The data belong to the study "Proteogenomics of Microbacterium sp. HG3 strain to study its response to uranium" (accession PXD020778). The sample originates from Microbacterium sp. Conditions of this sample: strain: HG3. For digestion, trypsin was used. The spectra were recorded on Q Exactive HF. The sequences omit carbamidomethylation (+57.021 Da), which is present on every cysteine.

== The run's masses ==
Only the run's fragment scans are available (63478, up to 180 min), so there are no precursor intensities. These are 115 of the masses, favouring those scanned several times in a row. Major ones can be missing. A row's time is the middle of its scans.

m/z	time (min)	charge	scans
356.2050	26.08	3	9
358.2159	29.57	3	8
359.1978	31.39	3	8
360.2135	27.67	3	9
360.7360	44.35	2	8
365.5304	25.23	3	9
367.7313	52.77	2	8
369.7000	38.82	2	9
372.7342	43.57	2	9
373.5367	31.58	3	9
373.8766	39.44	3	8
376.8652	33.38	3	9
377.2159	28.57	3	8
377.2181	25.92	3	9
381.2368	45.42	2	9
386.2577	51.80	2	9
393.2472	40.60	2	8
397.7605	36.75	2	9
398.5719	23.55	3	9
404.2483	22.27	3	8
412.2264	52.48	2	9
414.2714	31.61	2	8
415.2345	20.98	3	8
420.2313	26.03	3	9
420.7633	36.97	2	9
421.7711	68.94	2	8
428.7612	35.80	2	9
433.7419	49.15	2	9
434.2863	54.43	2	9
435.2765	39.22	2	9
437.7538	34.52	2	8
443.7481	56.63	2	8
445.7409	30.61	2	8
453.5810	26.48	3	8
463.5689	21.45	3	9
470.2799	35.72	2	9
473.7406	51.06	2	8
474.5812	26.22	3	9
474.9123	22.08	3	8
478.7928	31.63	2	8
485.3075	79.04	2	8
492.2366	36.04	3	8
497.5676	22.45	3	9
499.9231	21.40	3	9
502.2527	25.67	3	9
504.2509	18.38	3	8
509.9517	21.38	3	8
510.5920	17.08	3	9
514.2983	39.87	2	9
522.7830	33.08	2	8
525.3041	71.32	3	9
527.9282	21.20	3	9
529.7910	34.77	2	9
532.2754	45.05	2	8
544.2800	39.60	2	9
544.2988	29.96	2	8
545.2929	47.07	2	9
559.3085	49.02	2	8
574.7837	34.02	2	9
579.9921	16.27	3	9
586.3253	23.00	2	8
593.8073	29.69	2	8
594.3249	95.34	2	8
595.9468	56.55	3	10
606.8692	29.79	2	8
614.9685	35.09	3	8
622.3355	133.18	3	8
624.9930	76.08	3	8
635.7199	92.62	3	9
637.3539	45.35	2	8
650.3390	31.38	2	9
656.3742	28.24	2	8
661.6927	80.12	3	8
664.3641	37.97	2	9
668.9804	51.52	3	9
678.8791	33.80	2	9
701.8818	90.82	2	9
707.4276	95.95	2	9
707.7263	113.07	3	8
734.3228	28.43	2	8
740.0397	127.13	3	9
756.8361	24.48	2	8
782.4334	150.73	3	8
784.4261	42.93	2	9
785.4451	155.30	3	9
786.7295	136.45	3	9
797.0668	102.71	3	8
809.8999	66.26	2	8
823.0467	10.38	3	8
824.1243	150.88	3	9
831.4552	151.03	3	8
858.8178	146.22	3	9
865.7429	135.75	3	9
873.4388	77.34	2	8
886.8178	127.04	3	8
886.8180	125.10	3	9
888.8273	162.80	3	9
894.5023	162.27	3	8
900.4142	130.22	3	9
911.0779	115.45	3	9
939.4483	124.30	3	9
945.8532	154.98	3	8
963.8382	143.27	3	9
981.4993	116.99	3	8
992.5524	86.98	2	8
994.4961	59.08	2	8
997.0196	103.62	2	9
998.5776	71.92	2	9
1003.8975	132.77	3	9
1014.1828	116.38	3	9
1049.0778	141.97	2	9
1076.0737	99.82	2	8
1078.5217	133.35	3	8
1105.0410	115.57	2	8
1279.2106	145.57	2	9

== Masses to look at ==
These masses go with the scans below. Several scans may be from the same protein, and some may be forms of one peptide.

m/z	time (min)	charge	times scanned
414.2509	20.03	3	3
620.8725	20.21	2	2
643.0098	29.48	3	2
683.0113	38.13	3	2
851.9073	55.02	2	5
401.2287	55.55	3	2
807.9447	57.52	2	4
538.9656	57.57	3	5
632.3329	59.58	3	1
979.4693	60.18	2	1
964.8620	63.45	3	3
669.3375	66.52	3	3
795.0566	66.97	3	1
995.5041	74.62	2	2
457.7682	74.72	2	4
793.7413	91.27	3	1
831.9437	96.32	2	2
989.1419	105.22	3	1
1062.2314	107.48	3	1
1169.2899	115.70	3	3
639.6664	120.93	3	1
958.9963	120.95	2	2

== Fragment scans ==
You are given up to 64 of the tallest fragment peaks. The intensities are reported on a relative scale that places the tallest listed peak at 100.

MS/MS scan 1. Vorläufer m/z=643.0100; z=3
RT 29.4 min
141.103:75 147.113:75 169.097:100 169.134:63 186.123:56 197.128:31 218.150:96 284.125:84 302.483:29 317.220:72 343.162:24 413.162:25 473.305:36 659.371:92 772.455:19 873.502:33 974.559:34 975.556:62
Candidates:
#1 VPADENAAGKTTIADGVVAK (highly likely, 90%)
Source protein: Asp23/Gls24 family envelope stress response protein (F6W70_00595, A0AAD3ZZ12, Microbacterium maritypicum)
Matched peaks: 147.11 y1, 218.15 y2, 317.22 y3, 473.31 y5, 659.37 y7, 772.46 y8, 873.50 y9, 974.56 y10, 197.13 b2, 169.13 a2, 141.10 internal-PA-CO, 169.10 internal-PA, 186.12 internal-GK, 284.13 internal-PAD, 343.16 internal-ADGV

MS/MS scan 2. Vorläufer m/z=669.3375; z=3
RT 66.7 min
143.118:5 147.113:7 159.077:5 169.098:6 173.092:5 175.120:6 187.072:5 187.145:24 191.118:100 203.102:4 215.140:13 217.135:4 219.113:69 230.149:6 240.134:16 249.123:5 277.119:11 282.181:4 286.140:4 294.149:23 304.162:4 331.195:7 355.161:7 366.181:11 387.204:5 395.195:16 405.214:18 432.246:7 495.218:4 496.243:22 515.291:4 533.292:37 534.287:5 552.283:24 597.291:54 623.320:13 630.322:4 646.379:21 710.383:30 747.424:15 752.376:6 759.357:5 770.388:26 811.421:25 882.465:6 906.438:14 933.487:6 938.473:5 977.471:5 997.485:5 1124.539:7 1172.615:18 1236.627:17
Candidates:
#1 FAFEKFPAADATLTTTM[+15.9949]K (almost certain, 99%)
Source protein: Carbamoyl phosphate synthase large chain (carB, A0AAJ5VEA5, Microbacterium maritypicum)
Matched peaks: 147.11 y1, 294.15 y2, 395.20 y3, 496.24 y4, 597.29 y5, 710.38 y6, 811.42 y7, 882.47 y8, 997.49 y9, 1236.63 y12, 219.11 b2, 366.18 b3, 495.22 b4, 623.32 b5, 770.39 b6, 938.47 b8, 1124.54 b10, 230.15 y2-CH4SO, 277.12 y2-NH3, 331.20 y3-CH4SO, 432.25 y4-CH4SO, 533.29 y5-CH4SO, 646.38 y6-CH4SO, 747.42 y7-CH4SO, 933.49 y9-CH4SO, 1172.62 y12-CH4SO, 752.38 b6-H2O, 191.12 a2, 159.08 internal-AD-CO, 169.10 internal-PA, 173.09 internal-AT, 187.07 internal-AD, 187.15 internal-TL-CO, 203.10 internal-TT, 215.14 internal-TL, 240.13 internal-PAA, 355.16 internal-PAAD, 387.20 internal-FPAA, 405.21 internal-FEK, 552.28 internal-FEKF

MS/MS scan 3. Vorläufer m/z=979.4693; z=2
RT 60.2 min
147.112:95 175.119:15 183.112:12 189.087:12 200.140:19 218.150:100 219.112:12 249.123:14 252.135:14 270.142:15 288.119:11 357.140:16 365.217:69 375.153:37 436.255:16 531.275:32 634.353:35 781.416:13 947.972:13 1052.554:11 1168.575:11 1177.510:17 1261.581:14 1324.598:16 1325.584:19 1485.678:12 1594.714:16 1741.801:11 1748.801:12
Candidates:
#1 STGEVM[+15.9949]GIDRDFPTAFAK (about even, 50%)
#2 STGEVM[+15.9949]GLDRDFPTAFAK (about even, 50%)
Source protein: Carbamoyl phosphate synthase large chain (carB, A0AAJ5VEA5, Microbacterium maritypicum)
Matched peaks under the best match: 147.11 y1, 218.15 y2, 365.22 y3, 436.26 y4, 634.35 y6, 781.42 y7, 1052.55 y9, 189.09 b2, 375.15 b4, 1177.51 b11, 1324.60 b12, 200.14 y2-H2O, 357.14 b4-H2O, 219.11 internal-AF, 252.14 internal-PTA-H2O, 270.14 internal-PTA, 288.12 internal-TGE

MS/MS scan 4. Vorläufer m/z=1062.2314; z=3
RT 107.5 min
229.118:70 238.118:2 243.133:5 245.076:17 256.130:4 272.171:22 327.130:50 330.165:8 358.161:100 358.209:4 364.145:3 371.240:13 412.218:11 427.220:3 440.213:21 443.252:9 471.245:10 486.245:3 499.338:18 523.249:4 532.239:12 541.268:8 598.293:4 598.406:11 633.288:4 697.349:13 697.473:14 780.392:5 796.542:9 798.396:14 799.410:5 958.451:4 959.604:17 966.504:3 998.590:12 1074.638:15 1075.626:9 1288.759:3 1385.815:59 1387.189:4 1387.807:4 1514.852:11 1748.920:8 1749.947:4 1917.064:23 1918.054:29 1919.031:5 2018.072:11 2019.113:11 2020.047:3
Candidates:
#1 LDEIPNDITGVTPASFEPTLDYVVVKVPR (almost certain, 99%)
Source protein: Carbamoyl phosphate synthase large chain (carB, A0AAJ5VEA5, Microbacterium maritypicum)
Matched peaks: 272.17 y2, 371.24 y3, 499.34 y4, 598.41 y5, 697.47 y6, 796.54 y7, 959.60 y8, 1074.64 y9, 1288.76 y11, 1385.82 y12, 1514.85 y13, 1917.06 y17, 229.12 b2, 358.16 b3, 471.25 b4, 330.17 a3, 443.25 a4, 238.12 internal-PAS-H2O, 243.13 internal-EI, 245.08 internal-DE, 256.13 internal-PAS, 327.13 internal-PND, 427.22 internal-PTLD, 440.21 internal-IPND, 532.24 internal-PASFE, 1918.05 y17 isotope

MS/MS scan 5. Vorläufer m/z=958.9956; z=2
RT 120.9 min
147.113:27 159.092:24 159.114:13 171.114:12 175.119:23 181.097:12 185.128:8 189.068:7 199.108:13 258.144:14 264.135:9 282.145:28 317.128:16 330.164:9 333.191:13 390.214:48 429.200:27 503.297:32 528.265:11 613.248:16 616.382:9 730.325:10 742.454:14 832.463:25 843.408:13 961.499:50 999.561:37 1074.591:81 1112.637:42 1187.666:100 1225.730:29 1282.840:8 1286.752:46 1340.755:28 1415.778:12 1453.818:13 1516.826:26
Candidates:
#1 DSPTTEVLLEESILGWK (almost certain, 99%)
Source protein: Carbamoyl phosphate synthase large chain (carB, A0AAJ5VEA5, Microbacterium maritypicum)
Matched peaks: 147.11 y1, 333.19 y2, 390.21 y3, 503.30 y4, 616.38 y5, 832.46 y7, 961.50 y8, 1074.59 y9, 1187.67 y10, 1415.78 y12, 1516.83 y13, 730.33 b7, 843.41 b8, 613.25 b6-H2O, 171.11 internal-LG, 181.10 internal-PT-H2O, 199.11 internal-PT, 330.16 internal-TEV, 429.20 internal-PTTE, 528.27 internal-PTTEV, 159.09 immonium W
Probable second peptide in the scan: GMQFLDLIQEGNLGLIR, charge 2, m/z 959.02; its peaks: 175.12 y1, 189.07 b2, 317.13 b3, 742.45 y7, 999.56 y9, 1112.64 y10, 1225.73 y11, 1340.76 y12

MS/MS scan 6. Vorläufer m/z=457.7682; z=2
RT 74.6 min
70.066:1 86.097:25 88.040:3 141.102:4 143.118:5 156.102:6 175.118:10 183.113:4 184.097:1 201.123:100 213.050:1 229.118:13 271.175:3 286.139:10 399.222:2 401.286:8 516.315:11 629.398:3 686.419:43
Candidates:
#1 DIGIDIIR (almost certain, 98%)
Source protein: Carbamoyl phosphate synthase large chain (carB, A0AAJ5VEA5, Microbacterium maritypicum)
Matched peaks: 175.12 y1, 401.29 y3, 516.32 y4, 629.40 y5, 686.42 y6, 229.12 b2, 286.14 b3, 399.22 b4, 271.18 y2-NH3, 88.04 a1, 201.12 a2, 86.10 immonium L/I

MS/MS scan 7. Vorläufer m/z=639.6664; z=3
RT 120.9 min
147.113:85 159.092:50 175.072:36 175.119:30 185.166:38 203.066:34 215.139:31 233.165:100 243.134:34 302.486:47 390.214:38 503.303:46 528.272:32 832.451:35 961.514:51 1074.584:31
The same neutral mass as scan 5, at another charge and at about the same time. Recurring here: scan 5's y1, y3, y4, y7 and y9.
Candidates:
#1 DSPTTEVLLEESILGWK (highly likely, 90%)
Source protein: Carbamoyl phosphate synthase large chain (carB, A0AAJ5VEA5, Microbacterium maritypicum)
Matched peaks: 147.11 y1, 390.21 y3, 503.30 y4, 832.45 y7, 1074.58 y9, 203.07 b2, 175.07 a2, 215.14 internal-LE-CO, 243.13 internal-LE, 159.09 immonium W

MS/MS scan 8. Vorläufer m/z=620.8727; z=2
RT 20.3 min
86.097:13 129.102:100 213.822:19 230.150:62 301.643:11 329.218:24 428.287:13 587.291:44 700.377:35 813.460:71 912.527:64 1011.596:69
Candidates:
#1 TKVVIIGSGPNR (highly likely, 90%)
Source protein: Carbamoyl phosphate synthase large chain (carB, A0AAJ5VEA5, Microbacterium maritypicum)
Matched peaks: 587.29 y6, 700.38 y7, 813.46 y8, 912.53 y9, 1011.60 y10, 230.15 b2, 329.22 b3, 428.29 b4, 86.10 immonium L/I

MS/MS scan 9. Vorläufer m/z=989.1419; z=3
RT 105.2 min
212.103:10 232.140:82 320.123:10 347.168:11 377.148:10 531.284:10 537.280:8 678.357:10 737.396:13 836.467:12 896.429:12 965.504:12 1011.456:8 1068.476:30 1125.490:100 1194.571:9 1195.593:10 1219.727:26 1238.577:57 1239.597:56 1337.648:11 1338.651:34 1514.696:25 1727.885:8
Candidates:
#1 ASAVAHSLVEDGGFDGLVIGGDSMFALDGR picked at isotope +2 (almost certain, 99%)
Matched peaks: 232.14 y2, 347.17 y3, 531.28 y5, 678.36 y6, 896.43 y8, 1011.46 y9, 1068.48 y10, 1125.49 y11, 1238.58 y12, 1337.65 y13, 537.28 b6, 737.40 b8, 836.47 b9, 965.50 b10, 1194.57 b13, 212.10 b3-H2O, 320.12 internal-GFD, 377.15 internal-DGGF, 1338.65 y13 isotope

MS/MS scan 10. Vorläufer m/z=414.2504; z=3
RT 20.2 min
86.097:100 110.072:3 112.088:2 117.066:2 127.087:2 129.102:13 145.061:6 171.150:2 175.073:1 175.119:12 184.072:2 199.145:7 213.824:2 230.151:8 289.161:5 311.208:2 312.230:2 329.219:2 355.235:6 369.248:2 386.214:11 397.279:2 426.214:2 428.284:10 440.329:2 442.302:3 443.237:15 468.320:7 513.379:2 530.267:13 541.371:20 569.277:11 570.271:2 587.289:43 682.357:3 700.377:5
Same neutral mass as scan 8, at another charge and at about the same time. Recurring here: that scan's b2, b3, b4, y6 and y7.
Candidates:
#1 TKVVIIGSGPNR (almost certain, 99%)
Source protein: Carbamoyl phosphate synthase large chain (carB, A0AAJ5VEA5, Microbacterium maritypicum)
Matched peaks: 175.12 y1, 289.16 y2, 386.21 y3, 443.24 y4, 530.27 y5, 587.29 y6, 700.38 y7, 230.15 b2, 329.22 b3, 428.28 b4, 541.37 b5, 426.21 y4-NH3, 569.28 y6-H2O, 570.27 y6-NH3, 682.36 y7-H2O, 311.21 b3-H2O, 513.38 a5, 117.07 internal-GS-CO, 145.06 internal-GS, 171.15 internal-VV-CO, 199.15 internal-VV, 312.23 internal-VVI, 86.10 immonium L/I, 112.09 immonium R-NH3

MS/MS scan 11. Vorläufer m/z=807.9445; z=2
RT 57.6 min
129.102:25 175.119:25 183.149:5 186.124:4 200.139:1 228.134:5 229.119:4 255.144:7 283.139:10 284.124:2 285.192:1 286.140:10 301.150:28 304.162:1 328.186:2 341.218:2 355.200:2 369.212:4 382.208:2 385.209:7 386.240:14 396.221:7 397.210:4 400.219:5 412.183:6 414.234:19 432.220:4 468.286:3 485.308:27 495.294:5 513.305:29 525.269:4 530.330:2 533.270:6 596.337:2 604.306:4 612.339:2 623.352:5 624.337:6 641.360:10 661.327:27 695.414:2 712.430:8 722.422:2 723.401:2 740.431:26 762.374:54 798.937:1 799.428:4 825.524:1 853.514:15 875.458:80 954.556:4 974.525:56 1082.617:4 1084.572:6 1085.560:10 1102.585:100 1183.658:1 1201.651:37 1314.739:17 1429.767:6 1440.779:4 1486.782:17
Candidates:
#1 KGDLVQVITGATQER (almost certain, 99%)
Source protein: 50S ribosomal protein L24 (rplX, A0ACD4B493, Microbacterium maritypicum)
Matched peaks: 175.12 y1, 304.16 y2, 432.22 y3, 533.27 y4, 604.31 y5, 661.33 y6, 762.37 y7, 875.46 y8, 974.53 y9, 1102.59 y10, 1201.65 y11, 1314.74 y12, 1429.77 y13, 1486.78 y14, 186.12 b2, 301.15 b3, 414.23 b4, 513.31 b5, 641.36 b6, 740.43 b7, 853.51 b8, 954.56 b9, 1082.62 b11, 1183.66 b12, 1440.78 b14, 1084.57 y10-H2O, 1085.56 y10-NH3, 283.14 b3-H2O, 284.12 b3-NH3, 396.22 b4-H2O, 397.21 b4-NH3, 495.29 b5-H2O, 623.35 b6-H2O, 624.34 b6-NH3, 722.42 b7-H2O, 723.40 b7-NH3, 386.24 a4, 485.31 a5, 712.43 a7, 825.52 a8, 798.94 prec-H2O^2+, 799.43 prec-NH3^2+, 200.14 internal-VQ-CO, 228.13 internal-VQ, 229.12 internal-DL, 286.14 internal-GDL, 328.19 internal-DLV, 341.22 internal-LVQ, 385.21 internal-GDLV

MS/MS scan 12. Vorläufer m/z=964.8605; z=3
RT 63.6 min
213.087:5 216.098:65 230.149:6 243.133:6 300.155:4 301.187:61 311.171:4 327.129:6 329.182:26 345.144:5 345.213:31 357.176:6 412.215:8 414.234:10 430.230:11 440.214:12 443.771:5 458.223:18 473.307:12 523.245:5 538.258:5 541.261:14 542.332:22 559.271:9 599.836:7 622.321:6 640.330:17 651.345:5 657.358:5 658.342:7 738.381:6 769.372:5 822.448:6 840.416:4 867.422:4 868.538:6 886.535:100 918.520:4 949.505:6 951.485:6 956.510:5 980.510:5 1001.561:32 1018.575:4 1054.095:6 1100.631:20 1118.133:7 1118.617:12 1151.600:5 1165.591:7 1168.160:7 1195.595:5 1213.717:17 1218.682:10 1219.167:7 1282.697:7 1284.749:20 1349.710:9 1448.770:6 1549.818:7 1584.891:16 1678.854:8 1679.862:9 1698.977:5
Candidates:
#1 TGGIETVEASIHISNVALVDPSTKKPTK (almost certain, 99%)
Source protein: 50S ribosomal protein L24 (rplX, A0ACD4B493, Microbacterium maritypicum)
Matched peaks: 345.21 y3, 473.31 y4, 886.54 y8, 443.77 y8^2+, 1001.56 y9, 1100.63 y10, 1213.72 y11, 1284.75 y12, 1584.89 y15, 1282.70 y24^2+, 216.10 b3, 329.18 b4, 458.22 b5, 559.27 b6, 658.34 b7, 1195.60 b12, 1679.86 b17, 230.15 y2-H2O, 311.17 b4-H2O, 440.21 b5-H2O, 541.26 b6-H2O, 640.33 b7-H2O, 769.37 b8-H2O, 840.42 b9-H2O, 301.19 a4, 430.23 a5, 213.09 internal-DP, 243.13 internal-IE, 300.16 internal-GIE, 357.18 internal-GGIE, 414.23 internal-ISNV, 542.33 internal-PSTKK

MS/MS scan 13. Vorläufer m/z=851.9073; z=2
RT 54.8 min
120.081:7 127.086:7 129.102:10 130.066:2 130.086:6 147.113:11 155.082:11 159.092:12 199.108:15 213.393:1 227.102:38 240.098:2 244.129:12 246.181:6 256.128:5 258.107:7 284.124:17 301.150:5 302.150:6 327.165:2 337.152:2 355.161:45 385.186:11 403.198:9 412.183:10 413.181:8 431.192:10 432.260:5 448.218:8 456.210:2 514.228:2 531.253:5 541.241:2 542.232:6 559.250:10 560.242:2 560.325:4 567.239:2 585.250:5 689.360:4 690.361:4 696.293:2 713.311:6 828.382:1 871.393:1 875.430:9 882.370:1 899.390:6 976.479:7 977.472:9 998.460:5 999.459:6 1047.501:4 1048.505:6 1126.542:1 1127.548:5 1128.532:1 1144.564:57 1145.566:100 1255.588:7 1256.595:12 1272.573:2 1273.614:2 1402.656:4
Candidates:
#1 FGPEQPATGEEQWVK (almost certain, 99%)
Matched peaks: 147.11 y1, 246.18 y2, 432.26 y3, 560.33 y4, 689.36 y5, 875.43 y7, 976.48 y8, 1047.50 y9, 1144.56 y10, 302.15 b3, 431.19 b4, 559.25 b5, 828.38 b8, 129.10 y1-H2O, 130.09 y1-NH3, 1126.54 y10-H2O, 1127.55 y10-NH3, 1255.59 y11-NH3, 413.18 b4-H2O, 541.24 b5-H2O, 542.23 b5-NH3, 403.20 a4, 531.25 a5, 284.12 internal-GPE, 327.17 internal-PATG, 337.15 internal-PEQ-H2O, 355.16 internal-PEQ, 412.18 internal-GPEQ, 456.21 internal-PATGE, 585.25 internal-PATGEE, 120.08 immonium F, 159.09 immonium W

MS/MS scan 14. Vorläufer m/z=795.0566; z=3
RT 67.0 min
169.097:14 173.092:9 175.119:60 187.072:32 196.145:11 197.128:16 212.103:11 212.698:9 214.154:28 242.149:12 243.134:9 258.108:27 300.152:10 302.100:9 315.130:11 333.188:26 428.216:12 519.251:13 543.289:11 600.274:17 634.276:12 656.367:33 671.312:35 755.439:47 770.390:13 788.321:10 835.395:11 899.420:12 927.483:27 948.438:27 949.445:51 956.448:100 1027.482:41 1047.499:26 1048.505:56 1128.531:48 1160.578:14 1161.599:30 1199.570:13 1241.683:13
Candidates:
#1 GRVTELVGDEQATAGEVAFYDR (almost certain, 99%)
Matched peaks: 175.12 y1, 600.27 y4, 671.31 y5, 770.39 y6, 899.42 y7, 956.45 y8, 1027.48 y9, 1128.53 y10, 1199.57 y11, 543.29 b5, 656.37 b6, 755.44 b7, 927.48 b9, 1047.50 b20^2+, 173.09 internal-AT, 187.07 internal-GE, 243.13 internal-EL, 258.11 internal-EQ, 300.15 internal-EVA, 302.10 internal-GDE

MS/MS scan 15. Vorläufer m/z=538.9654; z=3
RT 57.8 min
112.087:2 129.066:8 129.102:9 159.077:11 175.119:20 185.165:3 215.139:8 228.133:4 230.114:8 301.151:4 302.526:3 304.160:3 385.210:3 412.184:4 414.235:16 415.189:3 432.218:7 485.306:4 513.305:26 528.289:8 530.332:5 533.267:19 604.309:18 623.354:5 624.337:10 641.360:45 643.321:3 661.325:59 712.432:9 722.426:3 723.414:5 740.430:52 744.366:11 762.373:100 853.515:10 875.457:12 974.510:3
Same neutral mass as scan 11, at another charge and at about the same time. The peaks in common include that scan's y1, y2, y3, y4, y5, y6, y7 and y8.
Candidates:
#1 KGDLVQVITGATQER (almost certain, 99%)
Source protein: 50S ribosomal protein L24 (rplX, A0ACD4B493, Microbacterium maritypicum)
Matched peaks: 175.12 y1, 304.16 y2, 432.22 y3, 533.27 y4, 604.31 y5, 661.33 y6, 762.37 y7, 875.46 y8, 301.15 b3, 414.24 b4, 513.31 b5, 641.36 b6, 740.43 b7, 853.52 b8, 415.19 y3-NH3, 643.32 y6-H2O, 744.37 y7-H2O, 623.35 b6-H2O, 624.34 b6-NH3, 722.43 b7-H2O, 485.31 a5, 712.43 a7, 129.07 internal-GA, 159.08 internal-TG, 215.14 internal-IT, 228.13 internal-VQ, 230.11 internal-TQ, 385.21 internal-GDLV, 112.09 immonium R-NH3

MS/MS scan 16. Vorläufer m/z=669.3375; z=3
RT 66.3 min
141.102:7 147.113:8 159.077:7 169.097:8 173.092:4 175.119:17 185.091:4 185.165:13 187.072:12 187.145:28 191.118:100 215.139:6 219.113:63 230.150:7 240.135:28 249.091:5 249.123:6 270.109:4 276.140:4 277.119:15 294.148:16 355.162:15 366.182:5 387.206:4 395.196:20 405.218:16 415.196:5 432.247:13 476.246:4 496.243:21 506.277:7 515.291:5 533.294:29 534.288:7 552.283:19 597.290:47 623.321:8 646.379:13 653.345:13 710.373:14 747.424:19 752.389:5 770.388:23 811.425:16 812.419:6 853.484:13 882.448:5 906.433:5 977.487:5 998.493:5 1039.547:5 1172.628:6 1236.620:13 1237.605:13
The same precursor as scan 2 and at about the same time. Shared peaks include scan 2's y1, y2, y3, y4, y5, y6, y7 and y12.
Candidates:
#1 FAFEKFPAADATLTTTM[+15.9949]K (almost certain, 99%)
Source protein: Carbamoyl phosphate synthase large chain (carB, A0AAJ5VEA5, Microbacterium maritypicum)
Matched peaks: 147.11 y1, 294.15 y2, 395.20 y3, 496.24 y4, 597.29 y5, 710.37 y6, 811.43 y7, 1236.62 y12, 219.11 b2, 366.18 b3, 623.32 b5, 770.39 b6, 230.15 y2-CH4SO, 276.14 y2-H2O, 277.12 y2-NH3, 432.25 y4-CH4SO, 533.29 y5-CH4SO, 646.38 y6-CH4SO, 747.42 y7-CH4SO, 191.12 a2, 141.10 internal-PA-CO, 159.08 internal-AD-CO, 169.10 internal-PA, 173.09 internal-AT, 187.07 internal-AD, 187.15 internal-TL-CO, 215.14 internal-TL, 240.14 internal-PAA, 249.09 internal-TM[+15.9949], 355.16 internal-PAAD, 387.21 internal-FPAA, 552.28 internal-FEKF

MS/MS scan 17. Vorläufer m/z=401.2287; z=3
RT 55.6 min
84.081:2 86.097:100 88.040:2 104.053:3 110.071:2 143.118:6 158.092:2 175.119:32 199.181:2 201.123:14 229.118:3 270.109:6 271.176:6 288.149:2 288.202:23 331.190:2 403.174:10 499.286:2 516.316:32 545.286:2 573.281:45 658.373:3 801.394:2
Against scan 6, this peptide measures about 287.14 Da heavier. Shared peaks include scan 6's y1 and y4. Moved by the same mass: that scan's b3 to 573.28 (b5 here).
Candidates:
#1 MRDIGIDIIR (almost certain, 99%)
Source protein: Carbamoyl phosphate synthase large chain (carB, A0AAJ5VEA5, Microbacterium maritypicum)
Matched peaks: 175.12 y1, 288.20 y2, 516.32 y4, 288.15 b2, 403.17 b3, 573.28 b5, 801.39 b7, 158.09 y1-NH3, 271.18 y2-NH3, 499.29 y4-NH3, 545.29 a5, 201.12 internal-DI-CO, 229.12 internal-DI, 86.10 immonium L/I, 88.04 immonium D, 104.05 immonium M

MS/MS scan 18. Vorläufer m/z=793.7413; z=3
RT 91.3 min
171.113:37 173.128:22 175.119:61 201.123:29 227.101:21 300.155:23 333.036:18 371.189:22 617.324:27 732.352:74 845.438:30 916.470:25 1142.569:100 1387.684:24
Candidates:
#1 GIEAAGYTILGTSPEAIDLAEER picked at isotope +3 (highly likely, 90%)
Source protein: a variant or close relative of Carbamoyl phosphate synthase large chain (carB, A0AAJ5VEA5, Microbacterium maritypicum)
Matched peaks: 175.12 y1, 617.32 y5, 732.35 y6, 845.44 y7, 916.47 y8, 1142.57 y10, 1387.68 y13, 171.11 b2, 300.16 b3, 371.19 b4, 227.10 internal-PE

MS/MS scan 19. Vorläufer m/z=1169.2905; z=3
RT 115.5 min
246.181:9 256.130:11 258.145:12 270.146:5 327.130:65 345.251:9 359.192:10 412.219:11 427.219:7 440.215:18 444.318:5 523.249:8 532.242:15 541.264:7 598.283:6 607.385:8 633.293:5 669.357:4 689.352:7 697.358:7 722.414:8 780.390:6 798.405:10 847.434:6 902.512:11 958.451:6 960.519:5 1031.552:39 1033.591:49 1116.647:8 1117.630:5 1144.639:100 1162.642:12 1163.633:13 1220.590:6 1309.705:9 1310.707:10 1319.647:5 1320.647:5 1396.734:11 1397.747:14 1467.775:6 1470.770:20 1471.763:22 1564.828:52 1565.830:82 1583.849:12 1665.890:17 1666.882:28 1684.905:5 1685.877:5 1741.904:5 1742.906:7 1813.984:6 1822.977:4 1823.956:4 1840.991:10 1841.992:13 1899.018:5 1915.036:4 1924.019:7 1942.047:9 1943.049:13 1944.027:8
Candidates:
#1 LALGYRLDEIPNDITGVTPASFEPTLDYVVVK (almost certain, 99%)
Source protein: Carbamoyl phosphate synthase large chain (carB, A0AAJ5VEA5, Microbacterium maritypicum)
Matched peaks: 246.18 y2, 345.25 y3, 444.32 y4, 607.39 y5, 722.41 y6, 1033.59 y9, 1162.64 y10, 1309.71 y11, 1396.73 y12, 1467.78 y13, 1564.83 y14, 1665.89 y15, 902.51 b8, 1031.55 b9, 1144.64 b10, 1470.77 b13, 1583.85 b14, 1684.91 b15, 1741.90 b16, 1840.99 b17, 1942.05 b18, 669.36 b12-H2O^2+, 1565.83 b14-H2O, 1666.88 b15-H2O, 1822.98 b17-H2O, 1823.96 b17-NH3, 1924.02 b18-H2O, 1116.65 a10, 1163.63 prec-NH3^3+, 256.13 internal-PAS, 258.15 internal-TGV, 270.15 internal-TPA, 327.13 internal-PND, 359.19 internal-TGVT, 427.22 internal-PTLD, 440.22 internal-IPND, 532.24 internal-PASFE, 541.26 internal-PNDIT, 598.28 internal-PNDITG, 689.35 internal-PTLDYV, 1310.71 y11 isotope, 1397.75 y12 isotope, 1471.76 b13 isotope, 1742.91 b16 isotope, 1841.99 b17 isotope, 1943.05 b18 isotope

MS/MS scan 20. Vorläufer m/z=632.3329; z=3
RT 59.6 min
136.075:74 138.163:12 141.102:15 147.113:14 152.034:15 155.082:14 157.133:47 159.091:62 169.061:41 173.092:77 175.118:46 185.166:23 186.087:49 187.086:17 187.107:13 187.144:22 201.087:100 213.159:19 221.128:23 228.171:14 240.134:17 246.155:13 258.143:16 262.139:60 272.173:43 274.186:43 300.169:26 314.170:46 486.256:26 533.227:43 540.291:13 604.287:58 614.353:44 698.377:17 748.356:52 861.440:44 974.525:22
Candidates:
#1 AELWLGPQRDDVVSGPR (highly likely, 90%)
Source protein: Putative 3-methyladenine DNA glycosylase (MLI01_21560, A0A4Y4B648, Microbacterium maritypicum)
Matched peaks: 175.12 y1, 272.17 y2, 614.35 y6, 698.38 y13^2+, 201.09 b2, 314.17 b3, 173.09 a2, 159.09 immonium W

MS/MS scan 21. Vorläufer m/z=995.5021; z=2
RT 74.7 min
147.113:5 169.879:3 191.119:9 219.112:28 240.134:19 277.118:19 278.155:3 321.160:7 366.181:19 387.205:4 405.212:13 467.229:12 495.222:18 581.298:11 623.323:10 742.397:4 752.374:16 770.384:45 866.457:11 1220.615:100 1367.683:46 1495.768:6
Against scan 2, the neutral mass is about 16.00 Da lighter. Recurring here: scan 2's b2, b3, b4, b5, b6 and y1. Shifted by that mass: scan 2's y2 to 278.16, y5 to 581.30, y8 to 866.46, y12 to 1220.62.
Candidates:
#1 FAFEKFPAADATLTTTMK (almost certain, 99%)
Source protein: Carbamoyl phosphate synthase large chain (carB, A0AAJ5VEA5, Microbacterium maritypicum)
Matched peaks: 147.11 y1, 278.16 y2, 581.30 y5, 866.46 y8, 1220.62 y12, 1367.68 y13, 1495.77 y14, 219.11 b2, 366.18 b3, 495.22 b4, 623.32 b5, 770.38 b6, 752.37 b6-H2O, 191.12 a2, 467.23 a4, 240.13 internal-PAA, 277.12 internal-FE, 387.21 internal-FPAA, 405.21 internal-FEK

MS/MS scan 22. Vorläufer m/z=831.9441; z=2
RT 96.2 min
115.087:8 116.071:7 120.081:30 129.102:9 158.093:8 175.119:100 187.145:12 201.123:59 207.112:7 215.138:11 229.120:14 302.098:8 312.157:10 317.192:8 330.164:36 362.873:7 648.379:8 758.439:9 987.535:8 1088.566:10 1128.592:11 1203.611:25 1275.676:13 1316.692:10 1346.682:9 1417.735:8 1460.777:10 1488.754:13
Candidates:
#1 DITLDTARELFAAAR (almost certain, 99%)
Matched peaks: 175.12 y1, 317.19 y3, 648.38 y6, 229.12 b2, 330.16 b3, 1128.59 b10, 1275.68 b11, 1346.68 b12, 1417.74 b13, 1488.75 b14, 158.09 y1-NH3, 987.54 y9-NH3, 1088.57 y10-NH3, 1203.61 y11-NH3, 1316.69 y12-NH3, 312.16 b3-H2O, 201.12 a2, 1460.78 a14, 187.15 internal-IT-CO, 215.14 internal-IT, 120.08 immonium F

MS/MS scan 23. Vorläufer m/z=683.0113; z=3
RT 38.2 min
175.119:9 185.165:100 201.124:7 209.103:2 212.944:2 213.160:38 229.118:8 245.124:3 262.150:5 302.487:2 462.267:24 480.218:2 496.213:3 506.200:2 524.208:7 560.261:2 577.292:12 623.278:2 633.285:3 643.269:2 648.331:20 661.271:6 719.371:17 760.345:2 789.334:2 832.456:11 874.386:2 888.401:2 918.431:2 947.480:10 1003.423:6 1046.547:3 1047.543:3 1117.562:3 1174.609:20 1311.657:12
Candidates:
#1 IVEADAHHGAVDLAADSISR (almost certain, 99%)
Matched peaks: 175.12 y1, 262.15 y2, 462.27 y4, 577.29 y5, 648.33 y6, 719.37 y7, 832.46 y8, 947.48 y9, 1046.55 y10, 1174.61 y12, 1311.66 y13, 213.16 b2, 245.12 y2-NH3, 560.26 y5-NH3, 185.17 a2, 201.12 internal-SI, 209.10 internal-AH, 229.12 internal-VE, 1047.54 y10 isotope

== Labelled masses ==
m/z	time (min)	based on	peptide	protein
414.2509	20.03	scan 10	TKVVIIGSGPNR	carB
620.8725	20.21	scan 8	TKVVIIGSGPNR	carB
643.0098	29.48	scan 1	VPADENAAGKTTIADGVVAK	Asp23/Gls24 family envelope stress response protein (A0AAD3ZZ12)
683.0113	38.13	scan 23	IVEADAHHGAVDLAADSISR	-
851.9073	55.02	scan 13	FGPEQPATGEEQWVK	-
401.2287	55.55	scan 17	MRDIGIDIIR	carB
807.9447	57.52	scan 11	KGDLVQVITGATQER	rplX
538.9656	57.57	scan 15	KGDLVQVITGATQER	rplX
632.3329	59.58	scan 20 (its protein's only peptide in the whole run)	AELWLGPQRDDVVSGPR	Putative 3-methyladenine DNA glycosylase (A0A4Y4B648) (rests on one peptide)
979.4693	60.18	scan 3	STGEVM[+15.9949]GIDRDFPTAFAK (I or L uncertain)	carB
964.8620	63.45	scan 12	TGGIETVEASIHISNVALVDPSTKKPTK	rplX
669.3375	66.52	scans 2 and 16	FAFEKFPAADATLTTTM[+15.9949]K	carB
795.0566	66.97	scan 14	GRVTELVGDEQATAGEVAFYDR	-
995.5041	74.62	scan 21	FAFEKFPAADATLTTTMK	carB
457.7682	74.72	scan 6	DIGIDIIR	carB
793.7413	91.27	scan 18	GIEAAGYTILGTSPEAIDLAEER picked at isotope +3	a variant or close relative of carB
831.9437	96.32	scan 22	DITLDTARELFAAAR	-
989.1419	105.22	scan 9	ASAVAHSLVEDGGFDGLVIGGDSMFALDGR picked at isotope +2	-
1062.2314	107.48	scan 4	LDEIPNDITGVTPASFEPTLDYVVVKVPR	carB
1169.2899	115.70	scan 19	LALGYRLDEIPNDITGVTPASFEPTLDYVVVK	carB
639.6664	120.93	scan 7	DSPTTEVLLEESILGWK	carB
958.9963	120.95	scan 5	DSPTTEVLLEESILGWK	carB

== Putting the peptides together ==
- Scans 2, 3, 4, 5, 6, 7, 8, 10, 16, 17, 18, 19 and 21: 9 peptides of Carbamoyl phosphate synthase large chain (carB, A0AAJ5VEA5, Microbacterium maritypicum) or of its close relatives.
- Scans 11, 12 and 15: 2 peptides of 50S ribosomal protein L24 (rplX, A0ACD4B493, Microbacterium maritypicum). These scans cover residues 6-20 and 63-90 of its 119 residues.